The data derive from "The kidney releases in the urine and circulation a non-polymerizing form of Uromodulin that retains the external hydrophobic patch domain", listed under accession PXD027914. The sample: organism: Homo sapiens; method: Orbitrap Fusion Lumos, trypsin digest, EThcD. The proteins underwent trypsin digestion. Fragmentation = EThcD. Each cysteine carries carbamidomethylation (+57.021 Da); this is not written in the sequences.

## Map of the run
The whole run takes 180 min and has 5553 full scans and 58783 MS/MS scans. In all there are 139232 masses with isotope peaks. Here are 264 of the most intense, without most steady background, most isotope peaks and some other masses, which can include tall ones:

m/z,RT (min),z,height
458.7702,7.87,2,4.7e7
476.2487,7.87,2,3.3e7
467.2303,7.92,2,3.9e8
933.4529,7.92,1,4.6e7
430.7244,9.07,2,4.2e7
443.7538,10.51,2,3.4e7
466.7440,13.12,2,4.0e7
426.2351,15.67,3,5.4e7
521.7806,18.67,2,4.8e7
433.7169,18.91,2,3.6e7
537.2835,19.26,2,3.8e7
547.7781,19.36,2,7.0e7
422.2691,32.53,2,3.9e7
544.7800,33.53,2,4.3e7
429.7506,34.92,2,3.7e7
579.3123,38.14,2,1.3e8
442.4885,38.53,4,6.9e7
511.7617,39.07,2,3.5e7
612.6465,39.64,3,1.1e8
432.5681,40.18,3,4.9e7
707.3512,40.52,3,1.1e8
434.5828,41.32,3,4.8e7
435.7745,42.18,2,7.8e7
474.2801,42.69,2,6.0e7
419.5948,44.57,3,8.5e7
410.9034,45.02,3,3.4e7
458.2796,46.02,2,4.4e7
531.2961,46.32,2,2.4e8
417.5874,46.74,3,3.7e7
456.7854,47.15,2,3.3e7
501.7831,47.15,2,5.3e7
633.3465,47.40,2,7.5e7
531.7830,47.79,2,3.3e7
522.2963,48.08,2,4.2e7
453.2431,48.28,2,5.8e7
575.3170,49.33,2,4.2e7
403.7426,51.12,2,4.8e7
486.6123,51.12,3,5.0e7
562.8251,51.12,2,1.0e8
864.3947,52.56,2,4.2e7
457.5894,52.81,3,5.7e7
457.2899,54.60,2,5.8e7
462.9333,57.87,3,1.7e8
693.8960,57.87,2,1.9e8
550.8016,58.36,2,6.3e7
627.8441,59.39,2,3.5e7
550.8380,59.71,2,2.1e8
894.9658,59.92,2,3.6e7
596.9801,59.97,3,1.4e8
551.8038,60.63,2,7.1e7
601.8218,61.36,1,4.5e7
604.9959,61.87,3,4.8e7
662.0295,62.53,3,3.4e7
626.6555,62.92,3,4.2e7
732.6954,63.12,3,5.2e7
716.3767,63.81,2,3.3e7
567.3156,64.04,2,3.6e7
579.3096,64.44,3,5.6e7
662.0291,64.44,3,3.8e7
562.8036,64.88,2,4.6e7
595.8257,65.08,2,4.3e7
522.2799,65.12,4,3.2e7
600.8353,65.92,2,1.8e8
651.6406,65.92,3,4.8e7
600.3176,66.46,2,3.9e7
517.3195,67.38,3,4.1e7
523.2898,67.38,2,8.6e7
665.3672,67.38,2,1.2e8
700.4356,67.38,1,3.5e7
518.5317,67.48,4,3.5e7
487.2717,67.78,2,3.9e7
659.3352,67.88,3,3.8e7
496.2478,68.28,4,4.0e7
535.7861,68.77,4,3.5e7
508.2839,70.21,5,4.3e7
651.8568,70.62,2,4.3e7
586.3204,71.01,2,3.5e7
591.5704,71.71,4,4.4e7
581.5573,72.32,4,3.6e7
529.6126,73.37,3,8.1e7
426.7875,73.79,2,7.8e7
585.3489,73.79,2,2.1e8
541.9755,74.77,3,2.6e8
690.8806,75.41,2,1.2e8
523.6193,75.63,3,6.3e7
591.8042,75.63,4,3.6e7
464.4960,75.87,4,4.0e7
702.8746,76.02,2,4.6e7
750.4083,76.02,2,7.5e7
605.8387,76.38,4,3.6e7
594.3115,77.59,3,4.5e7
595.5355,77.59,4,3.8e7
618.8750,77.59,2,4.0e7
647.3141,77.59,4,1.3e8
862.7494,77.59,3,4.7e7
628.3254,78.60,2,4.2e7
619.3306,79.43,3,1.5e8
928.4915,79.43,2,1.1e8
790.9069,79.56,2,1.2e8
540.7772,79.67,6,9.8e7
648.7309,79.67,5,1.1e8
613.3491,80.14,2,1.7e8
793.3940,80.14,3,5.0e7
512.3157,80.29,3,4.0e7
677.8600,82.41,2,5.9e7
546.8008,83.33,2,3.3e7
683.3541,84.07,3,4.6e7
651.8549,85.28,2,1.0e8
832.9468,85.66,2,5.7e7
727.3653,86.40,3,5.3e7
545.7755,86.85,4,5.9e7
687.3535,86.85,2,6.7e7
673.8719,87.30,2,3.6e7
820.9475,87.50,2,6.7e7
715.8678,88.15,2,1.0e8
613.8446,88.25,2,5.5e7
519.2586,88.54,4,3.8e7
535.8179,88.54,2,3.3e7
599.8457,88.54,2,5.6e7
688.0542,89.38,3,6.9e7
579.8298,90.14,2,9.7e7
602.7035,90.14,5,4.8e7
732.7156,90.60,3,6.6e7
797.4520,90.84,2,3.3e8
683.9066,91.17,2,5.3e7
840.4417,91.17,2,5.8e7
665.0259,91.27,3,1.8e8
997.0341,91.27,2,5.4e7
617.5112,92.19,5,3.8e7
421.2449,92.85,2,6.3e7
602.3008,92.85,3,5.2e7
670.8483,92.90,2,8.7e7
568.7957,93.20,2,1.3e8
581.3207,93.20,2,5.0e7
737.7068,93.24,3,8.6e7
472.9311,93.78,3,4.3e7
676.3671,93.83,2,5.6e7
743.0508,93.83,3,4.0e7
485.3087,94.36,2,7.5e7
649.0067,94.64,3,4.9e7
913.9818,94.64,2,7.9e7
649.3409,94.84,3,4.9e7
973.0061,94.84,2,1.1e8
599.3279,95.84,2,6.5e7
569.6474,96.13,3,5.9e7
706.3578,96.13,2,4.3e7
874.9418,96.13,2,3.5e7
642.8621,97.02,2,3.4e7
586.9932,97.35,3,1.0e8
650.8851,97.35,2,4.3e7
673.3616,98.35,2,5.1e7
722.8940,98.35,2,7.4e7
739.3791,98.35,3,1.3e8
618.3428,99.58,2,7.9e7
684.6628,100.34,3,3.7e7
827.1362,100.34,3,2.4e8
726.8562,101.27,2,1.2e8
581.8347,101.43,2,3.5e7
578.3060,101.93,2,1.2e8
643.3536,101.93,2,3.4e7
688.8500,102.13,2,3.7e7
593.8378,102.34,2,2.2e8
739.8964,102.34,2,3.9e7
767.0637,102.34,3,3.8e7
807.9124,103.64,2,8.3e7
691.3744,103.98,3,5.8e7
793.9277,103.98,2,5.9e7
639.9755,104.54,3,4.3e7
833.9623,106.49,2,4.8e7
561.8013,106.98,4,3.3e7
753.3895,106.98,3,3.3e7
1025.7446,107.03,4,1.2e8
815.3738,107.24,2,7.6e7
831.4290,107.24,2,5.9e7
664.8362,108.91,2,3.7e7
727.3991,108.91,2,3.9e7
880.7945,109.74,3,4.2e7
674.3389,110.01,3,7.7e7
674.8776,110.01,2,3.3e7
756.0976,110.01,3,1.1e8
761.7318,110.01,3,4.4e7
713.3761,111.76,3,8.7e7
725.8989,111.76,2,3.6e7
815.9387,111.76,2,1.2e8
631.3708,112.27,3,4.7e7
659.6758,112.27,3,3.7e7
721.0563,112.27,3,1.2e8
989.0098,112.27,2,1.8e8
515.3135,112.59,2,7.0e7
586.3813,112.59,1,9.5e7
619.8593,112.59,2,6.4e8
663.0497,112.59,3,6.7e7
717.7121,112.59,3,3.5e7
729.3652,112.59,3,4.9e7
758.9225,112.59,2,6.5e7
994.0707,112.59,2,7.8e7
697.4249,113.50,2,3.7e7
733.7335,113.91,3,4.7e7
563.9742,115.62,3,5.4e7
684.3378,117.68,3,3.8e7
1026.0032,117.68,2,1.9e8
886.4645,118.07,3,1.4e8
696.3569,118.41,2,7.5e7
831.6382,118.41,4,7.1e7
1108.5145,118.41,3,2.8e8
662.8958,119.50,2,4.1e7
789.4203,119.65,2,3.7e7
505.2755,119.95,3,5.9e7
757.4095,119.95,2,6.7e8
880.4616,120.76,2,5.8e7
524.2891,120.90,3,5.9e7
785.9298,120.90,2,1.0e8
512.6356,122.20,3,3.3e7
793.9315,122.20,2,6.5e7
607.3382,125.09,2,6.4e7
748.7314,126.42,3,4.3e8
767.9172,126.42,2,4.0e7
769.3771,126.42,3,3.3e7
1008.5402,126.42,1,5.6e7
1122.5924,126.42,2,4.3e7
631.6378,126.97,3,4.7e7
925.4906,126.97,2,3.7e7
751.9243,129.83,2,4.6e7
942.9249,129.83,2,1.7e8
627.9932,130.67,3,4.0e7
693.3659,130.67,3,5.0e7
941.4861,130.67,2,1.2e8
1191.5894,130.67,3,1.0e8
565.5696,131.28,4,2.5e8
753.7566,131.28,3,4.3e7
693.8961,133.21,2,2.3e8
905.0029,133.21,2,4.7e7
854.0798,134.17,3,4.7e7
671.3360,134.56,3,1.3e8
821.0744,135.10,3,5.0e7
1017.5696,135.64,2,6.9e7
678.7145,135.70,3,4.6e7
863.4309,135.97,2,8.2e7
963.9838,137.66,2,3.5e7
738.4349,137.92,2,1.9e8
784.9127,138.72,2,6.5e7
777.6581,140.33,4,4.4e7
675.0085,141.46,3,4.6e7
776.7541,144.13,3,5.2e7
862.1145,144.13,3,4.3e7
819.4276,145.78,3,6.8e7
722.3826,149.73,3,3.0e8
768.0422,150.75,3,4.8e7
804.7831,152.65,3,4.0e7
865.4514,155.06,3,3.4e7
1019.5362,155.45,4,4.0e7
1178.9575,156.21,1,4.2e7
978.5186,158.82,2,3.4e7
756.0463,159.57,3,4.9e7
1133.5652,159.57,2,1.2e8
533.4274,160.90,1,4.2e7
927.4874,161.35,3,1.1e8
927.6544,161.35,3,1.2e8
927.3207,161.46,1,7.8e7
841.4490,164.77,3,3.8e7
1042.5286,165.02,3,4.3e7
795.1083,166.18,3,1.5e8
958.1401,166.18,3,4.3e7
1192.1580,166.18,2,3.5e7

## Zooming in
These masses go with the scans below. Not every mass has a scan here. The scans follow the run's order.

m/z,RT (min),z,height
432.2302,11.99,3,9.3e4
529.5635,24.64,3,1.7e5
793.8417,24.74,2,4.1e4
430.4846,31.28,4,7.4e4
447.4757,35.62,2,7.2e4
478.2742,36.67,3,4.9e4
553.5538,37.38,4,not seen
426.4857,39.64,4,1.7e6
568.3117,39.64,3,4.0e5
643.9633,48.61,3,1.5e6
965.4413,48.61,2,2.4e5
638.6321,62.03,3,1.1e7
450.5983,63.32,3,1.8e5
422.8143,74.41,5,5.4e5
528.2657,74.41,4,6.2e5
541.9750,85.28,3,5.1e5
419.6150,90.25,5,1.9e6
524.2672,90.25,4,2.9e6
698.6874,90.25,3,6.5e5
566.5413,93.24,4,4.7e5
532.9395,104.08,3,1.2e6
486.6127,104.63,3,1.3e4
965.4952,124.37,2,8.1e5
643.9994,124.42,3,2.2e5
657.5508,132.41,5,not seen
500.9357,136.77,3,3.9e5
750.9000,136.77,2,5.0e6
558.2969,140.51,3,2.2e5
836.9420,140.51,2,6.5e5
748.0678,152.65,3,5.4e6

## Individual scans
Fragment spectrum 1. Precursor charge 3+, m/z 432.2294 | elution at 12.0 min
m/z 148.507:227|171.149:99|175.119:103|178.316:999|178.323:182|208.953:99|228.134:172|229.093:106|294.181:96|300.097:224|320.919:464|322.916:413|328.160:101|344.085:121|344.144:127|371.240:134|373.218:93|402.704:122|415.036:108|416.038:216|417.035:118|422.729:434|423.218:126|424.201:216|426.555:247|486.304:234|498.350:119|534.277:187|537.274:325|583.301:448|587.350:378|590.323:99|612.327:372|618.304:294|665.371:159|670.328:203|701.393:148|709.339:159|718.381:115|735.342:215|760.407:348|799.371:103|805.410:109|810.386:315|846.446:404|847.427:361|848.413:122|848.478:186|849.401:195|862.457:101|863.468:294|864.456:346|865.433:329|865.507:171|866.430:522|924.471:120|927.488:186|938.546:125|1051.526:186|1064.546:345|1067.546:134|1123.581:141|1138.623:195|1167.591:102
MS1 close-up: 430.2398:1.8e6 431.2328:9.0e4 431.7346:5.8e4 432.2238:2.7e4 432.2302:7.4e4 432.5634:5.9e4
Marked peaks: 1067.546 [y9], 534.277 [y9++], 709.339 [z6], 810.386 [z7 +T], 1051.526 [z9 +QI], 228.134 [b2 +LN], 373.218 [c3 +LNQ], 486.304 [c4 +I], 587.350 [c5 +T], 701.393 [c6 +N], 927.488 [c8 +EP], 1064.546 [c9 +H], 583.301 [c10++ +T], 924.471 [z8+H], 426.555 [parent-NH3+++]
Best candidate: LNQITNEPHTK [almost certain]

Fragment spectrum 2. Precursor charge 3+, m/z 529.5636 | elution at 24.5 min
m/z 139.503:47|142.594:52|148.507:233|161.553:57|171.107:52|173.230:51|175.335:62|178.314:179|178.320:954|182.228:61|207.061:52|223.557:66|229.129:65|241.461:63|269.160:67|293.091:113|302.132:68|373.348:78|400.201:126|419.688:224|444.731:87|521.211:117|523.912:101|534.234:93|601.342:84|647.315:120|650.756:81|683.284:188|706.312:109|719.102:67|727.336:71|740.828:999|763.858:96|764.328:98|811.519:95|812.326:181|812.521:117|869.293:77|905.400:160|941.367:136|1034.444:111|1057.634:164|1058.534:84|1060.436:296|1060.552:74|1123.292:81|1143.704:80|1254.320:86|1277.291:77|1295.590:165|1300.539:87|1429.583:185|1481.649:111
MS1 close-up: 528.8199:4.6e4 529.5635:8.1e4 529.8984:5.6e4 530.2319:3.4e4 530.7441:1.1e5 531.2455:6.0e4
Marked peaks: 683.284 [z5], 812.326 [z6 +E], 941.367 [z7 +E], 1295.590 [z10 +QIL], 293.091 [c2 +CD], 534.234 [c4 +QI], 647.315 [c5 +L], 905.400 [c7 +EE], 1034.444 [c8 +E], 1300.539 [c10 +HE], 1429.583 [c11 +E]
Best candidate: CDQILEEEHEER [almost certain]

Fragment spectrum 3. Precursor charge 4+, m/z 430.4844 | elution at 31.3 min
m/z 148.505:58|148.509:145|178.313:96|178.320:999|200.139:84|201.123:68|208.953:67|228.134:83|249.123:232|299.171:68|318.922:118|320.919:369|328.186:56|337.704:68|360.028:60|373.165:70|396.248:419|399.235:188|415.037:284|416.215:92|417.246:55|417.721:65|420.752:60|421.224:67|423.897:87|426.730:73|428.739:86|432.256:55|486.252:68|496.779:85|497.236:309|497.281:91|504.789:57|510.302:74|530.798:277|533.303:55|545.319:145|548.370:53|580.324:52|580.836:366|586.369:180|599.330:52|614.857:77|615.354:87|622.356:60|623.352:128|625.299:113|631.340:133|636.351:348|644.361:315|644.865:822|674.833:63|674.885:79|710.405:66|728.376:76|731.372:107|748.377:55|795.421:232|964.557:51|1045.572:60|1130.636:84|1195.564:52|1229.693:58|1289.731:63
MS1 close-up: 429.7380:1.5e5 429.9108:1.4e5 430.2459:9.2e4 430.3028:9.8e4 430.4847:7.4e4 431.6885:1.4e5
Marked peaks: 504.789 [y8++], 586.369 [z5], 496.779 [z8++ +KDY], 373.165 [c3 +M(ox)HA], 486.252 [c4 +L], 599.330 [c5 +I], 728.376 [c6 +E], 428.739 [c7++ +K], 625.299 [c10++ +DYD], 674.833 [c11++ +V], 731.372 [c12++ +I], 795.421 [c13++ +K], 497.281 [z8++ M+1]
Best candidate: M(ox)HALIEKDYDVIKK [highly likely]

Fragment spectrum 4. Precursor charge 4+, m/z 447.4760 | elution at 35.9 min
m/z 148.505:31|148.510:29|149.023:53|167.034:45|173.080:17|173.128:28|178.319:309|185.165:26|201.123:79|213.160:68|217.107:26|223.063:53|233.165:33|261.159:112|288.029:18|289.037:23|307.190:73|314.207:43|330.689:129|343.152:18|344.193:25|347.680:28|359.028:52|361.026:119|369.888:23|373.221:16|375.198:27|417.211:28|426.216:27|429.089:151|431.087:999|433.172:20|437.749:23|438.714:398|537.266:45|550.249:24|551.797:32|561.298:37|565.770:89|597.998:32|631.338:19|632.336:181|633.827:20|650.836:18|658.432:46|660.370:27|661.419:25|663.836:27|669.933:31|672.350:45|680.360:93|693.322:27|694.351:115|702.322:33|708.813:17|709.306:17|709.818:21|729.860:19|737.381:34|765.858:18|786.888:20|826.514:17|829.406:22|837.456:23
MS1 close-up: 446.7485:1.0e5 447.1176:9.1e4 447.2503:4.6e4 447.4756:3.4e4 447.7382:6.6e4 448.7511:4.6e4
Marked peaks: 373.221 [y6++], 437.749 [y7++ +E], 551.797 [y9++ +LD], 694.351 [y12++ +PGM], 729.860 [z13++], 786.888 [z14++ +N], 417.211 [c4], 702.322 [c7 +PGM], 708.813 [c13++], 829.406 [c15++ +LK]
Best candidate: TPNSPGMLDEHYGLKK [about even]

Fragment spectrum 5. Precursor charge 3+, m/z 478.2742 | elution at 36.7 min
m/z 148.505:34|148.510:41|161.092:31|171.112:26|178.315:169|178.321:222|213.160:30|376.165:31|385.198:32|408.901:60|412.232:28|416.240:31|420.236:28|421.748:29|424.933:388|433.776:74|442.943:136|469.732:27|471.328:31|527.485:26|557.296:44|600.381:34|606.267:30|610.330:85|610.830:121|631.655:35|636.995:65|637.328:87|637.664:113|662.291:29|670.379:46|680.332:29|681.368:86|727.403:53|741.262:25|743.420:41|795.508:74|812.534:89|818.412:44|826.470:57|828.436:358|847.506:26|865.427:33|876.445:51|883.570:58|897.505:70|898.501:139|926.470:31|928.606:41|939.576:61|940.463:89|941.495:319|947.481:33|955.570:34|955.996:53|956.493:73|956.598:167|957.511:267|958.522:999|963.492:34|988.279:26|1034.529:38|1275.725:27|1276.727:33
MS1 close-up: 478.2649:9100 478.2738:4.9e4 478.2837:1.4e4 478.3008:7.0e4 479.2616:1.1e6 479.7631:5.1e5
Marked peaks: 610.830 [y10++], 963.492 [z7], 1034.529 [z8 +A], 213.160 [b2 +VL], 471.328 [c5], 847.506 [c8 +VYN], 1275.725 [c11 +HYK], 865.427 [z6+H], 557.296 [b10-NH3++], 1276.727 [c11 M+1]
Best candidate: VLAVAVYNHYKR [highly likely]

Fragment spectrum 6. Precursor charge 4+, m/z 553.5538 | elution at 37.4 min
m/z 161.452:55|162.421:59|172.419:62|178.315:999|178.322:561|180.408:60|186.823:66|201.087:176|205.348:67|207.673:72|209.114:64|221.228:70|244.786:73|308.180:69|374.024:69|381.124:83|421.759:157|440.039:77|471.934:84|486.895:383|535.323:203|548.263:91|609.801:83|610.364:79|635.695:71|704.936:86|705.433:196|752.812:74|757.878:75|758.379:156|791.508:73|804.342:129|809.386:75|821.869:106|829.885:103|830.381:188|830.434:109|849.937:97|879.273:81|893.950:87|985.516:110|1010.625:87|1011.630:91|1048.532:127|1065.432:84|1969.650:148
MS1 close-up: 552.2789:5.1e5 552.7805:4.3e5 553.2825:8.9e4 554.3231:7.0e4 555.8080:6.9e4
Marked peaks: 609.801 [y10++], 804.342 [z7], 757.878 [z13++], 849.937 [z15++ +AI], 985.516 [z18++ +LAS], 635.695 [b18+++], 1010.625 [c10], 704.936 [c13++ +RLE], 791.508 [b8-H2O], 1011.630 [c10 M+1]
Best candidate: KPLASAIKPSRLEQAAQDCK [highly likely]

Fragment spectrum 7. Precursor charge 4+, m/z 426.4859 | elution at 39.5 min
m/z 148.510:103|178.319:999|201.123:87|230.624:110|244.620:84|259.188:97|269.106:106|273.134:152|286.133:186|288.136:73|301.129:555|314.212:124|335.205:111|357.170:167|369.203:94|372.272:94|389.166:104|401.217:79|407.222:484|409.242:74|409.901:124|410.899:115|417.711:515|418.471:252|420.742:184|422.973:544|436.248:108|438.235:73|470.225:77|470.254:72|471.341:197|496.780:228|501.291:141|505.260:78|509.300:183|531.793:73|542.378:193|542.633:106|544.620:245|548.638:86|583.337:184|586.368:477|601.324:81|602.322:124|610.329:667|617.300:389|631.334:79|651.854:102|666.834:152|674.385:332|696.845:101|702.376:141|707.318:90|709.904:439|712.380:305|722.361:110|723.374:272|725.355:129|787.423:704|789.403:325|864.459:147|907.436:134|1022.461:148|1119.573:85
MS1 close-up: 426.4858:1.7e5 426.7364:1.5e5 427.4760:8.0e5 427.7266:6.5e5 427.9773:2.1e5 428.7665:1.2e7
Compared with scan 3, this peptide measures about 15.99 Da lighter. Recurring here: that scan's z5 and z8++. Shifted by that mass, divided by the ion's charge: that scan's c3 to 357.170, c4 to 470.254, c5 to 583.337, c6 to 712.380, c7++ to 420.742.
Marked peaks: 259.188 [z2 +KK], 372.272 [z3 +I], 471.341 [z4 +V], 586.368 [z5 +D], 864.459 [z7 +DY], 496.780 [z8++ +K], 674.385 [z11++ +LIE], 709.904 [z12++ +A], 269.106 [b2 +MH], 286.133 [c2 +MH], 357.170 [c3 +A], 470.254 [c4 +L], 583.337 [c5 +I], 712.380 [c6 +E], 420.742 [c7++ +K], 617.300 [c10++ +DYD], 666.834 [c11++ +V], 723.374 [c12++ +I], 787.423 [c13++ +K]
Best candidate: MHALIEKDYDVIKK [almost certain]

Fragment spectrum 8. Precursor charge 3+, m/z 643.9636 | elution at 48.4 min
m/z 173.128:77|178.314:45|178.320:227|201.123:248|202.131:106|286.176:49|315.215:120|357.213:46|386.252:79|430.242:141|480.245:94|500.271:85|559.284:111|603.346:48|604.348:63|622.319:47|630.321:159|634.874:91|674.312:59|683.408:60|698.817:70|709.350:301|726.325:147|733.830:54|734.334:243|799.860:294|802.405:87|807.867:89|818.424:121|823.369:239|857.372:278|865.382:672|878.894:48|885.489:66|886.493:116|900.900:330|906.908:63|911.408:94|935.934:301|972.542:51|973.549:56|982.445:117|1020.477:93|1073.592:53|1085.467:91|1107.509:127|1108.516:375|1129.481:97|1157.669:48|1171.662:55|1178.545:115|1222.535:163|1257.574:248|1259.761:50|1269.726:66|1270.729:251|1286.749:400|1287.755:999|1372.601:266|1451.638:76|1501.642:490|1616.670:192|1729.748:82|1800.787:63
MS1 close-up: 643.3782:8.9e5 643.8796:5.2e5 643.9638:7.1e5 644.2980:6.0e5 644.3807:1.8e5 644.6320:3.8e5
Marked peaks: 818.424 [y7], 698.817 [y13++], 734.334 [y14++ +A], 807.867 [y15++ +F], 1729.748 [y16 +D], 865.382 [y16++], 202.131 [z2 +AK], 315.215 [z3 +I], 430.242 [z4 +D], 559.284 [z5 +E], 674.312 [z6 +D], 802.405 [z7 +K], 1020.477 [z9 +AM(ox)], 1107.509 [z10 +S], 1222.535 [z11 +D], 1451.638 [z14 +AAS], 726.325 [z14++], 799.860 [z15++ +F], 857.372 [z16++ +D], 906.908 [z17++ +V], 201.123 [b2 +TV], 480.245 [c4], 622.319 [c6 +AA], 709.350 [c7 +S], 911.408 [c9 +DS], 982.445 [c10 +A], 1129.481 [c11 +M(ox)], 1257.574 [c12 +K], 1372.601 [c13 +D], 1501.642 [c14 +E], 1616.670 [c15 +D], 1800.787 [c17 +IA], 900.900 [c17++], 1108.516 [z10+H], 823.369 [c8-H], 173.128 [a2]
Best candidate: TVDFAASDSAM(ox)KDEDIAK [almost certain]
Likely interfering peptide: VITAQAVGGTGALK [z=2] - 603.346 [y7], 683.408 [b7], 972.542 [y11], 1073.592 [y12]

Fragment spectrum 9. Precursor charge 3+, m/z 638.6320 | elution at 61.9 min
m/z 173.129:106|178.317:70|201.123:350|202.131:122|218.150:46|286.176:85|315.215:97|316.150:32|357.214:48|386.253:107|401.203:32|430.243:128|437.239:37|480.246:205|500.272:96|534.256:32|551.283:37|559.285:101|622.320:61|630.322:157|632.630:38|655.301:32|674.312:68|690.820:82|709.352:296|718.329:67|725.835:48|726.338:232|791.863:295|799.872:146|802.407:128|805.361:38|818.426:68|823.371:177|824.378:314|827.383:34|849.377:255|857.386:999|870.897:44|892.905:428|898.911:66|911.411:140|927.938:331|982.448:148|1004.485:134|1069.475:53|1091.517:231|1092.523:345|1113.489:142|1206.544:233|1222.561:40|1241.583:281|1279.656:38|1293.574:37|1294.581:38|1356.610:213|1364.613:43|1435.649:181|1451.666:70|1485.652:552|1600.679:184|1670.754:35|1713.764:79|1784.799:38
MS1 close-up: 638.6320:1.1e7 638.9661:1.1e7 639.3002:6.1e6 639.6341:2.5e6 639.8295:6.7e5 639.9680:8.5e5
Compared with scan 8, this peptide measures about 15.99 Da lighter. Shared peaks include scan 8's c10, y7, z2, z3, z4, z5, z6 and z7. Moved by the same mass: scan 8's c11 to 1113.489, c12 to 1241.583, c13 to 1356.610, c14 to 1485.652, c15 to 1600.679.
Marked peaks: 218.150 [y2 +AK], 818.426 [y7], 1222.561 [y11], 655.301 [y12++ +S], 690.820 [y13++ +A], 1451.666 [y14 +A], 726.338 [y14++], 799.872 [y15++ +F], 1713.764 [y16 +D], 857.386 [y16++], 202.131 [z2 +AK], 315.215 [z3 +I], 430.243 [z4 +D], 559.285 [z5 +E], 674.312 [z6 +D], 802.407 [z7 +K], 1004.485 [z9 +AM], 1091.517 [z10 +S], 1206.544 [z11 +D], 1293.574 [z12 +S], 1364.613 [z13 +A], 1435.649 [z14 +A], 718.329 [z14++], 791.863 [z15++ +F], 849.377 [z16++ +D], 898.911 [z17++ +V], 201.123 [b2 +TV], 316.150 [b3 +D], 534.256 [b5 +FA], 480.246 [c4], 551.283 [c5 +A], 622.320 [c6 +A], 709.352 [c7 +S], 824.378 [c8 +D], 911.411 [c9 +S], 982.448 [c10 +A], 1113.489 [c11 +M], 1241.583 [c12 +K], 1356.610 [c13 +D], 1485.652 [c14 +E], 1600.679 [c15 +D], 1784.799 [c17 +IA], 892.905 [c17++], 401.203 [y7-NH3++], 1092.523 [z10+H], 1294.581 [z12+H], 823.371 [c8-H], 173.129 [a2], 632.630 [parent-H2O+++]
Best candidate: TVDFAASDSAMKDEDIAK [almost certain]

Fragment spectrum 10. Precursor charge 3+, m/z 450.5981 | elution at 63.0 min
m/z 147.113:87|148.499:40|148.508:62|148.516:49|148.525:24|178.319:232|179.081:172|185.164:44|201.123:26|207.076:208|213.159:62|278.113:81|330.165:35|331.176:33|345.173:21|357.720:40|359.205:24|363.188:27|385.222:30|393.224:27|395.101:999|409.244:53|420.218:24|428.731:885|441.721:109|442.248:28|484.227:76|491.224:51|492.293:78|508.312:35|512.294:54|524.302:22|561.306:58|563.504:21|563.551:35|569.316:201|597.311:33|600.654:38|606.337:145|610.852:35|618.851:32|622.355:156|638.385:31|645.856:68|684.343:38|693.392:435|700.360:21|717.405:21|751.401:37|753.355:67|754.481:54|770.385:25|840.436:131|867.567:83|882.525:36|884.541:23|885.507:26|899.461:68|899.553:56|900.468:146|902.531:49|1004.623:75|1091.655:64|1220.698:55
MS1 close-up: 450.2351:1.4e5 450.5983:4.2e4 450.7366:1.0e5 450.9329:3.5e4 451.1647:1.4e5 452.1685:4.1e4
Marked peaks: 147.113 [y1 +K], 363.188 [y3 +SE], 700.360 [y6 +SLH], 512.294 [y9++ +PLI], 569.316 [y10++ +N], 618.851 [y11++ +V], 484.227 [z4], 597.311 [z5 +L], 684.343 [z6 +S], 561.306 [z10++], 213.159 [b2 +LV], 754.481 [c7], 867.567 [c8 +L], 1004.623 [c9 +H], 1091.655 [c10 +S], 1220.698 [c11 +E], 610.852 [c11++], 345.173 [y3-H2O], 185.164 [a2]
Best candidate: LVNPLISLHSEK [almost certain]

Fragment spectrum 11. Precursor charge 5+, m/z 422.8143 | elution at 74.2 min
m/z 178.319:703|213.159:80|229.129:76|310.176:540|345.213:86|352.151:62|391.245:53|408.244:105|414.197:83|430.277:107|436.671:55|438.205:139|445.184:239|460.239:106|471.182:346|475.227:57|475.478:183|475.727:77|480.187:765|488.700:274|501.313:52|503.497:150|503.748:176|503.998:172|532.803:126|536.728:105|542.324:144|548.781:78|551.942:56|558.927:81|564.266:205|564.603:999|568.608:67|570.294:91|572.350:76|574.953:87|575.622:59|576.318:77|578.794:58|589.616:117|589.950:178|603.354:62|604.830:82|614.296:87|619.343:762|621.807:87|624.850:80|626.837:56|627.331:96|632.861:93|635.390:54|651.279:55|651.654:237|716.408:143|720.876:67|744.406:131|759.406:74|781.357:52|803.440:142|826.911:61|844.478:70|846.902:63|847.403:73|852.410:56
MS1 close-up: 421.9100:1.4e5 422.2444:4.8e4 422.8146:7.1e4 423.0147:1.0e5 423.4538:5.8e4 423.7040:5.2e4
Marked peaks: 438.205 [y7++], 414.197 [y10+++ +DHL], 589.616 [z14+++], 213.159 [b2 +VL], 345.213 [c3 +VLD], 460.239 [c4 +D], 759.406 [c6 +LW], 570.294 [c9++ +KDH], 626.837 [c10++ +L], 720.876 [c12++ +ST], 651.654 [c16+++], 310.176 [b3-H2O], 589.950 [z14+++ M+1]
Best candidate: VLDDLWKDHLSTM(ox)DHLR [almost certain]

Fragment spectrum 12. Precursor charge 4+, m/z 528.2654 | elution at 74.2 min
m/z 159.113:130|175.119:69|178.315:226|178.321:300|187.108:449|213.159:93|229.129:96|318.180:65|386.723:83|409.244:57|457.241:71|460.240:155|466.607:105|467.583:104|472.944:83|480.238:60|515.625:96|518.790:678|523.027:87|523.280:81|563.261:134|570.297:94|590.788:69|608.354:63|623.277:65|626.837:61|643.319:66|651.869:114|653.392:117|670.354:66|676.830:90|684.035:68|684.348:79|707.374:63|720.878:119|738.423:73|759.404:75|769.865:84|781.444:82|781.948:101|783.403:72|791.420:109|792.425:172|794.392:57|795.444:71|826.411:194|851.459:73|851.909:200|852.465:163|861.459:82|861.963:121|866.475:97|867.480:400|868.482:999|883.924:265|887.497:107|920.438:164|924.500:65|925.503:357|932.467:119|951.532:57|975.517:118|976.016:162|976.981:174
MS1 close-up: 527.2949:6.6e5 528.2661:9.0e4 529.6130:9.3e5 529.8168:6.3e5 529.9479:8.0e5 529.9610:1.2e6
Same neutral mass as scan 11, at another charge and at about the same time. Recurring here: scan 11's b2, c4, c6, c9++, c10++ and c12++.
Marked peaks: 175.119 [y1 +R], 409.244 [z3 +HLR], 676.830 [z11++], 769.865 [z12++ +W], 826.411 [z13++ +L], 883.924 [z14++ +D], 213.159 [b2 +VL], 460.240 [c4], 759.404 [c6 +LW], 887.497 [c7 +K], 570.297 [c9++ +DH], 626.837 [c10++ +L], 670.354 [c11++ +S], 720.878 [c12++ +T], 794.392 [c13++ +M(ox)], 851.909 [c14++ +D], 920.438 [c15++ +H], 976.981 [c16++ +L], 852.465 [b7-H2O]
Best candidate: VLDDLWKDHLSTM(ox)DHLR [almost certain]

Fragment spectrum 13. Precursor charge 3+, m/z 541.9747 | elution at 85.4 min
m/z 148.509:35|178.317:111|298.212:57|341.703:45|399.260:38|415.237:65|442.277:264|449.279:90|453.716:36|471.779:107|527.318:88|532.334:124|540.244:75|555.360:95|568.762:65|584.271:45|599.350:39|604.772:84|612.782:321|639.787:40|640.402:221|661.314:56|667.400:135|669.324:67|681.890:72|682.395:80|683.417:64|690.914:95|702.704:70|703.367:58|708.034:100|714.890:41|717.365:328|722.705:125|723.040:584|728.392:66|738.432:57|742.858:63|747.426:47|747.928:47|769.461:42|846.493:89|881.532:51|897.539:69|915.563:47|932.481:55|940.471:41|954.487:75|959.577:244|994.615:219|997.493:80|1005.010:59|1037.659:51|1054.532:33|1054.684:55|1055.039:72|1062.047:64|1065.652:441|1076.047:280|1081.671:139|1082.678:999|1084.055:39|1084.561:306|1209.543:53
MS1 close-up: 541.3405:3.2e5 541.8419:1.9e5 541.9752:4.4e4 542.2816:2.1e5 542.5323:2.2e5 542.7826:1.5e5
Marked peaks: 690.914 [y12++], 747.426 [z13++], 599.350 [c5], 728.392 [c6 +E], 681.890 [c12++], 738.432 [c13++ +L], 682.395 [y12-NH3++], 747.928 [z13++ M+1]
Best candidate: NEPLKEQAPPLKLF [highly likely]

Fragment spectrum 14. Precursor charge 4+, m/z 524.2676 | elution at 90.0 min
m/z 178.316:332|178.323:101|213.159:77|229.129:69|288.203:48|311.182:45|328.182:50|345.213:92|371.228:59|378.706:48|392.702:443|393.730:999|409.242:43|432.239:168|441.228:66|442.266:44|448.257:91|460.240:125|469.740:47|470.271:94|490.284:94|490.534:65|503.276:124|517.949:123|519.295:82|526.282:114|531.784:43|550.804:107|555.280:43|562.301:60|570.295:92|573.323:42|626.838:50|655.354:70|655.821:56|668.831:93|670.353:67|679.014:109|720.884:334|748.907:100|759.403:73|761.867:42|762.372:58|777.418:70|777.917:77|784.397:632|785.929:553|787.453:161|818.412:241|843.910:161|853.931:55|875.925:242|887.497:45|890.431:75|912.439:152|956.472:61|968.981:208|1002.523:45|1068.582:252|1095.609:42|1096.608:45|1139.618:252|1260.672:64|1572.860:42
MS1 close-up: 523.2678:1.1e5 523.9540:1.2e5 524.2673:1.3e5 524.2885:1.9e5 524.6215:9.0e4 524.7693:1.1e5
Against scan 12, the neutral mass is about 15.99 Da lighter. Shared peaks include that scan's b2, c4, c6, c7, c9++, c10++, c11++ and z3. Shifted by that mass, divided by the ion's charge: scan 12's c14++ to 843.910, c15++ to 912.439, c16++ to 968.981, z11++ to 668.831, z12++ to 761.867.
Marked peaks: 288.203 [y2 +LR], 555.280 [y9++], 409.242 [z3 +HLR], 956.472 [z8], 668.831 [z11++ +KDH], 761.867 [z12++ +W], 818.412 [z13++ +L], 875.925 [z14++ +D], 213.159 [b2 +VL], 345.213 [c3 +VLD], 460.240 [c4 +D], 573.323 [c5 +L], 759.403 [c6 +W], 887.497 [c7 +K], 1002.523 [c8 +D], 570.295 [c9++ +H], 626.838 [c10++ +L], 670.353 [c11++ +S], 843.910 [c14++ +TMD], 912.439 [c15++ +H], 968.981 [c16++ +L], 762.372 [z12++ M+1]
Best candidate: VLDDLWKDHLSTMDHLR [almost certain]
Likely interfering peptide: GHVTIFEPGLAAMVK [z=3] - 448.257 [y4], 519.295 [y5], 655.354 [b6], 784.397 [b7]

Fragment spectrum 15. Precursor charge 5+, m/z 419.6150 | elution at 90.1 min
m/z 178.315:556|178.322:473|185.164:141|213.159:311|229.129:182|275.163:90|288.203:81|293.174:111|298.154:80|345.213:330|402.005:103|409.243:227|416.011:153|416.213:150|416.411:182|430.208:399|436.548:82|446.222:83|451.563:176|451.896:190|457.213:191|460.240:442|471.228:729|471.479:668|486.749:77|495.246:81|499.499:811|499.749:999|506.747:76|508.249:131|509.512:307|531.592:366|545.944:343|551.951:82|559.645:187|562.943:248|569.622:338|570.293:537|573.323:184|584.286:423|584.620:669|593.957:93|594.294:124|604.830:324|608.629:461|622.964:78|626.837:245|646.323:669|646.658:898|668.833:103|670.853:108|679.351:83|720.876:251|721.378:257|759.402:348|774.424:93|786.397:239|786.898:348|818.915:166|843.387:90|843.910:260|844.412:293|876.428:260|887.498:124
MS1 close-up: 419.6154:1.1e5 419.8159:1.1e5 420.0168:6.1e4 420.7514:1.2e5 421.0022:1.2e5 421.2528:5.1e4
Same neutral mass as scan 14, in a different charge state and at about the same time. The peaks in common include that scan's c6, c7, c9++, c10++, c14++, y2, z3 and z11++.
Marked peaks: 288.203 [y2 +LR], 430.208 [y7++], 486.749 [y8++ +L], 451.563 [y11+++ +KDH], 409.243 [z3 +HLR], 843.387 [z7], 668.833 [z11++], 446.222 [z11+++], 508.249 [z12+++ +W], 545.944 [z13+++ +L], 584.286 [z14+++ +D], 213.159 [b2 +VL], 345.213 [c3 +VLD], 460.240 [c4 +D], 573.323 [c5 +L], 759.402 [c6 +W], 887.498 [c7 +K], 570.293 [c9++ +DH], 626.837 [c10++ +L], 720.876 [c12++ +ST], 786.397 [c13++ +M], 843.910 [c14++ +D], 562.943 [c14+++], 608.629 [c15+++ +H], 646.323 [c16+++ +L], 185.164 [a2], 416.011 [parent-H2O^5], 416.213 [parent-NH3^5], 416.411 [parent-NH3^5 M+1], 451.896 [y11+++ M+1], 584.620 [z14+++ M+1], 646.658 [c16+++ M+1], 721.378 [c12++ M+1], 786.898 [c13++ M+1], 844.412 [c14++ M+1]
Best candidate: VLDDLWKDHLSTMDHLR [almost certain]

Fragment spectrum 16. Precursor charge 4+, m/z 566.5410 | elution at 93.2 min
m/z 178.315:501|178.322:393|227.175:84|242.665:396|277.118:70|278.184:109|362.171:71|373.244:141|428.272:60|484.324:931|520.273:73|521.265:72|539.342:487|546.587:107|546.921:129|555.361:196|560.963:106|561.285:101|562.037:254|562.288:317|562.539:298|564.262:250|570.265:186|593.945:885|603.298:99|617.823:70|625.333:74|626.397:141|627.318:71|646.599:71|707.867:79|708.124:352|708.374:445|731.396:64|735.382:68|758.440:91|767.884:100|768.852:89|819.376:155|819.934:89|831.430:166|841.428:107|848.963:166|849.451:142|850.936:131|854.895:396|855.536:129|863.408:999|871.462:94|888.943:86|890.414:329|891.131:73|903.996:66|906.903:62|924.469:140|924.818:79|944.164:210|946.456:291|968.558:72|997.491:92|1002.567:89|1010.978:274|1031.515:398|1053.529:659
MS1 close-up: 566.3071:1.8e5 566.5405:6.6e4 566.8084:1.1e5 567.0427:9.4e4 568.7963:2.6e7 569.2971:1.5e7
Marked peaks: 484.324 [y4], 242.665 [y4++], 555.361 [y5 +A], 278.184 [y5++], 626.397 [y6 +A], 625.333 [y11++], 539.342 [z5], 831.430 [z14++], 888.943 [z15++ +D], 946.456 [z16++ +D], 1010.978 [z17++ +E], 227.175 [b2 +LL], 768.852 [b12++], 819.376 [b13++ +T], 546.587 [b13+++], 854.895 [b14++ +A], 570.265 [b14+++], 890.414 [b15++ +A], 593.945 [b15+++], 373.244 [c3 +LLE], 603.298 [c5 +DD], 731.396 [c6 +K], 1031.515 [c8 +HY], 863.408 [c14++], 1053.529 [c18++], 562.037 [parent-H2O++++], 562.288 [parent-NH3++++], 546.921 [b13+++ M+1], 562.539 [parent-NH3++++ M+1]
Best candidate: LLEDDKHYFPDYTAAPVIR [almost certain]

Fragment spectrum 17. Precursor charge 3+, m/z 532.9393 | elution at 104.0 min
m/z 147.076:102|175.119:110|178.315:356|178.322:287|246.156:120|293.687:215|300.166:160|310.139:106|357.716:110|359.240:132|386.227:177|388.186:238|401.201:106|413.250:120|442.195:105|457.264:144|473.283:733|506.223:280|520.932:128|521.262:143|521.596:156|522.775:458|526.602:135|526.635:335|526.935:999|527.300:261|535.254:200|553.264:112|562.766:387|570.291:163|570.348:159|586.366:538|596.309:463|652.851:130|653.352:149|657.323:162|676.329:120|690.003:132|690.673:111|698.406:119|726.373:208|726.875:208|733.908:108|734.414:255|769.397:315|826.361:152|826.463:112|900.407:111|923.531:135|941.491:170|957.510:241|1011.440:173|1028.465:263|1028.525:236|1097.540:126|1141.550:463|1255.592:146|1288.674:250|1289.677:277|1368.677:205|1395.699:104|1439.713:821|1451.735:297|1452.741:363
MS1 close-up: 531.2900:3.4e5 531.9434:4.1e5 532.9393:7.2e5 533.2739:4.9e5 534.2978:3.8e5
Marked peaks: 175.119 [y1 +R], 246.156 [y2 +A], 359.240 [y3 +L], 473.283 [y4 +N], 586.366 [y5 +L], 293.687 [y5++], 357.716 [y6++ +Q], 386.227 [y7++ +G], 957.510 [y9 +DA], 522.775 [y10++ +S], 596.309 [y11++ +F], 652.851 [y12++ +I], 457.264 [z4], 570.348 [z5 +L], 698.406 [z6 +Q], 826.463 [z8 +AG], 941.491 [z9 +D], 1028.525 [z10 +S], 1288.674 [z12 +IF], 1451.735 [z13 +Y], 726.373 [z13++], 553.264 [b4], 826.361 [b7 +SDA], 1011.440 [b9 +GQ], 147.076 [c1 +E], 310.139 [c2 +Y], 570.291 [c4 +IF], 657.323 [c5 +S], 900.407 [c8 +DAG], 1028.465 [c9 +Q], 1141.550 [c10 +L], 1255.592 [c11 +N], 1368.677 [c12 +L], 1439.713 [c13 +A], 1289.677 [z12+H], 1452.741 [z13+H], 388.186 [b3-H2O], 535.254 [b4-H2O], 526.935 [parent-H2O+++], 653.352 [y12++ M+1], 726.875 [z13++ M+1]
Best candidate: EYIFSDAGQLNLAR [more likely than not]; else EYIFSDAGQINLAR [less likely]
Mass alone cannot separate the I and L versions.

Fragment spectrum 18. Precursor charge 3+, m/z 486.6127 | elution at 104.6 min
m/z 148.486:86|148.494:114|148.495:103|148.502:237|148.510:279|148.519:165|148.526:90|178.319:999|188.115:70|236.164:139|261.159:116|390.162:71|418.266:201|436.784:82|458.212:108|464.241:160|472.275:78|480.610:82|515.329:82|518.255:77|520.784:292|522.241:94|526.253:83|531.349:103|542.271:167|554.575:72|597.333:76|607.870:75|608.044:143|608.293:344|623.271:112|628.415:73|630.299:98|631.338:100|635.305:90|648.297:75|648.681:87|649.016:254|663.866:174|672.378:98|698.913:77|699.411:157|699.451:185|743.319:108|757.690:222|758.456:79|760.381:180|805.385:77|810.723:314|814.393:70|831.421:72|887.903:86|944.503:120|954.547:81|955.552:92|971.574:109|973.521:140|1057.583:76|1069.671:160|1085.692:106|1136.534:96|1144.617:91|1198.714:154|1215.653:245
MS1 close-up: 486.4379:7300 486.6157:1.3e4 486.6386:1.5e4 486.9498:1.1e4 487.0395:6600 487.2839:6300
Marked peaks: 418.266 [y4], 531.349 [y5 +L], 1085.692 [y10], 607.870 [y11++ +E], 515.329 [z5], 628.415 [z6 +L], 699.451 [z7 +A], 1069.671 [z10 +KLE], 1198.714 [z11 +E], 814.393 [b7], 464.241 [b8++ +L], 520.784 [b9++ +L], 663.866 [b12++ +SAK], 390.162 [c3 +DQE], 518.255 [c4 +K], 631.338 [c5 +L], 760.381 [c6 +E], 831.421 [c7 +A], 944.503 [c8 +L], 1057.583 [c9 +L], 1144.617 [c10 +S], 1215.653 [c11 +A], 672.378 [c12++ +K], 480.610 [parent-H2O+++]
Best candidate: DQEKLEALLSAKL [almost certain]

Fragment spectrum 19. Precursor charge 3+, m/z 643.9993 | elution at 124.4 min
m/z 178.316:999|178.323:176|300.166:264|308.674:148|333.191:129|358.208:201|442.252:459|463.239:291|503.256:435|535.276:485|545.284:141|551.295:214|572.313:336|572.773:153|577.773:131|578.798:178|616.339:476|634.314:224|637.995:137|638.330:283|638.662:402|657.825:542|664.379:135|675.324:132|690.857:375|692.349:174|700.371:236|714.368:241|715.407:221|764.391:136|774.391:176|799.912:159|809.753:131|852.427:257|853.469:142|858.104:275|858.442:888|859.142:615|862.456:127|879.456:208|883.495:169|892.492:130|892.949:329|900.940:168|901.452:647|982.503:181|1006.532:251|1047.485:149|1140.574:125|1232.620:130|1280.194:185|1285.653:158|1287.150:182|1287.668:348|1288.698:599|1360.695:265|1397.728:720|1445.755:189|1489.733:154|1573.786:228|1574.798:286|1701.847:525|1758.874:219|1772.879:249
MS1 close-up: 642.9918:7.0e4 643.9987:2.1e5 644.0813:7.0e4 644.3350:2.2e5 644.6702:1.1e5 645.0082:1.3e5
Marked peaks: 503.256 [y4], 616.339 [y5 +I], 308.674 [y5++], 715.407 [y6 +V], 358.208 [y6++], 883.495 [y8 +PA], 442.252 [y8++], 578.798 [y11++ +ASD], 982.503 [z9], 535.276 [z10++ +S], 1140.574 [z11 +A], 900.940 [z16++], 675.324 [b5], 774.391 [b6 +V], 1047.485 [b9 +ASD], 545.284 [c4], 692.349 [c5 +F], 862.456 [c7 +VA], 1573.786 [c14], 1701.847 [c15 +Q], 1772.879 [c16 +A], 637.995 [parent-H2O+++], 638.330 [parent-H2O+++ M+1], 638.662 [parent-H2O+++ M+2], 1574.798 [c14 M+1]
Best candidate: INWNFVASDPAVIEQAR [almost certain]

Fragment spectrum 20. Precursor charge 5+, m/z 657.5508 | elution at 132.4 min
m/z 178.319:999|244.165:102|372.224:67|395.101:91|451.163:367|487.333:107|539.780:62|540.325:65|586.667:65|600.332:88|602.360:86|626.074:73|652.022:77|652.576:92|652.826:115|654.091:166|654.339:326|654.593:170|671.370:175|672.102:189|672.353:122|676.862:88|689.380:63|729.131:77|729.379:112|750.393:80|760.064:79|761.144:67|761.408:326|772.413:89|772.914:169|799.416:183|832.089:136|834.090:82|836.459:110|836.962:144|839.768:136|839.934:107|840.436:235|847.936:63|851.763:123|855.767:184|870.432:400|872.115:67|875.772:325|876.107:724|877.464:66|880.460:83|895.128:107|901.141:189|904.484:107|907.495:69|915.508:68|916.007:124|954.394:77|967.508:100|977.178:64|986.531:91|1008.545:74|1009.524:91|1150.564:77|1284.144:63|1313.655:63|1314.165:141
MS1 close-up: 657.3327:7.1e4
Marked peaks: 244.165 [y2 +PK], 372.224 [y3 +Q], 600.332 [y5 +DL], 671.370 [y6 +A], 760.064 [z21+++], 895.128 [z24+++ +IYE], 834.090 [b22+++], 487.333 [c4], 602.360 [c5 +D], 676.862 [c11++], 847.936 [c14++ +DNL], 839.768 [c22+++], 877.464 [c23+++ +L], 901.141 [c24+++ +A], 977.178 [c26+++ +DL], 654.339 [y6-NH3], 967.508 [y9-NH3]
Best candidate: KNKVDIYETPFDNLHVITATAELADLQPK [highly likely]

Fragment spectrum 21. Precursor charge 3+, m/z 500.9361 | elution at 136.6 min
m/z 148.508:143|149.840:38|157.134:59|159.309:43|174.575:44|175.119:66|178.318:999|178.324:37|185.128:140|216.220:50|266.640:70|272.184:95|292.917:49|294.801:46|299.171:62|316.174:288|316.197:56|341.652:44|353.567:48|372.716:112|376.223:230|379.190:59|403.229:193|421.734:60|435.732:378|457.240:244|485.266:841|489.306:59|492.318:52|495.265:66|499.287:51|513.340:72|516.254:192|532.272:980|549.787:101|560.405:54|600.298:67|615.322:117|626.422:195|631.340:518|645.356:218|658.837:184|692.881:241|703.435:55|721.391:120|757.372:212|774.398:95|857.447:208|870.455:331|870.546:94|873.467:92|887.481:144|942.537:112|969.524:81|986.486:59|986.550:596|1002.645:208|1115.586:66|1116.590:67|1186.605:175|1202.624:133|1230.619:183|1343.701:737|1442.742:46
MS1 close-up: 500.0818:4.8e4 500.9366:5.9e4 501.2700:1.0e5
Marked peaks: 175.119 [y1 +R], 403.229 [y3 +DI], 532.272 [y4 +E], 266.640 [y4++], 631.340 [y5 +V], 316.174 [y5++], 372.716 [y6++ +L], 873.467 [y7 +E], 1115.586 [y9 +IE], 1202.624 [y10 +S], 658.837 [y11++ +N], 272.184 [z2 +IR], 516.254 [z4 +ED], 615.322 [z5 +V], 857.447 [z7 +EL], 986.486 [z8 +E], 1186.605 [z10 +SI], 185.128 [b2 +AL], 299.171 [b3 +N], 499.287 [b5 +SI], 757.372 [b7 +EE], 870.455 [b8 +L], 969.524 [b9 +V], 316.197 [c3 +ALN], 645.356 [c6 +SIE], 774.398 [c7 +E], 887.481 [c8 +L], 986.550 [c9 +V], 1230.619 [c11 +ED], 1343.701 [c12 +I], 549.787 [y9-NH3++], 157.134 [a2], 1116.590 [y9 M+1]
Best candidate: ALNSIEELVEDIR [almost certain]

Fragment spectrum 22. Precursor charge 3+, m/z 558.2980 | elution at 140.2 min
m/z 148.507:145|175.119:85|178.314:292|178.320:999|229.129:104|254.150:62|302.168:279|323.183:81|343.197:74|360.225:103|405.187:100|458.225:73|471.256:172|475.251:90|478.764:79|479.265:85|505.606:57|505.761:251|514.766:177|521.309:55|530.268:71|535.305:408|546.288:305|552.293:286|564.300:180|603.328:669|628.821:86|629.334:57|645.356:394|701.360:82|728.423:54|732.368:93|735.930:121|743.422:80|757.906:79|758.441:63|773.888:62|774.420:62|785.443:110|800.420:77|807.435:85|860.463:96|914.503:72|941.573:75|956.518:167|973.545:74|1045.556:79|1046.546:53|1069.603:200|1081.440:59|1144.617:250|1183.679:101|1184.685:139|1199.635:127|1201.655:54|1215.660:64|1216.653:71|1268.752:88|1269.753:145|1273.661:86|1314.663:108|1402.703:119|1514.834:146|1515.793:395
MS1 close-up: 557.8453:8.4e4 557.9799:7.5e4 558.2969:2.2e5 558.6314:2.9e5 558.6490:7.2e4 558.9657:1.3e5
Marked peaks: 175.119 [y1 +R], 546.288 [y4 +EEL], 645.356 [y5 +V], 323.183 [y5++], 758.441 [y6 +L], 1215.660 [y11], 701.360 [y13++ +AD], 757.906 [y14++ +L], 505.606 [y14+++], 530.268 [z4], 629.334 [z5 +V], 914.503 [z8 +ATL], 1199.635 [z11 +GVE], 1314.663 [z12 +D], 800.420 [z15++ +TLA], 343.197 [b4], 458.225 [b5 +D], 360.225 [c4], 475.251 [c5 +D], 1045.556 [c11], 1144.617 [c12 +V], 1273.661 [c13 +E], 1402.703 [c14 +E], 1515.793 [c15 +L], 254.150 [b3-H2O], 552.293 [parent-H2O+++], 1216.653 [y11 M+1]
Best candidate: GTLADGVEATLVEELR [almost certain]

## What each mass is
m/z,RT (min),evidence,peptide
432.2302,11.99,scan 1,LNQITNEPHTK
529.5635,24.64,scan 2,CDQILEEEHEER
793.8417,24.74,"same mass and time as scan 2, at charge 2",CDQILEEEHEER
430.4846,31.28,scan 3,M(ox)HALIEKDYDVIKK
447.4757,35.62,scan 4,TPNSPGMLDEHYGLKK (only a guess)
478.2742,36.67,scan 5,VLAVAVYNHYKR
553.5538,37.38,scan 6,KPLASAIKPSRLEQAAQDCK
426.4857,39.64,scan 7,MHALIEKDYDVIKK
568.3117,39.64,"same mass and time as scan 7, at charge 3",MHALIEKDYDVIKK
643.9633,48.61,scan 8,TVDFAASDSAM(ox)KDEDIAK
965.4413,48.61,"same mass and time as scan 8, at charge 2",TVDFAASDSAM(ox)KDEDIAK
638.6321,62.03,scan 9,TVDFAASDSAMKDEDIAK
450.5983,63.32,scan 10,LVNPLISLHSEK
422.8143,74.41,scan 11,VLDDLWKDHLSTM(ox)DHLR
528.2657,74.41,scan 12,VLDDLWKDHLSTM(ox)DHLR
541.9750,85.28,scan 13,NEPLKEQAPPLKLF
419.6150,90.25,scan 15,VLDDLWKDHLSTMDHLR
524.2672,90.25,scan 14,VLDDLWKDHLSTMDHLR
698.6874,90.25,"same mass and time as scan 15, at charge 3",VLDDLWKDHLSTMDHLR
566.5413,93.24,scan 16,LLEDDKHYFPDYTAAPVIR
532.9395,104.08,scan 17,EYIFSDAGQLNLAR (I or L uncertain)
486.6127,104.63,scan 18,DQEKLEALLSAKL
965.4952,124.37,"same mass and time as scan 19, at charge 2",INWNFVASDPAVIEQAR
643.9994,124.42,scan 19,INWNFVASDPAVIEQAR
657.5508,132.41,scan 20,KNKVDIYETPFDNLHVITATAELADLQPK
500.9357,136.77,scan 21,ALNSIEELVEDIR
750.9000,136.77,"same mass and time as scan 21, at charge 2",ALNSIEELVEDIR
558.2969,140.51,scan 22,GTLADGVEATLVEELR
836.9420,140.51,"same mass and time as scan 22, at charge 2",GTLADGVEATLVEELR
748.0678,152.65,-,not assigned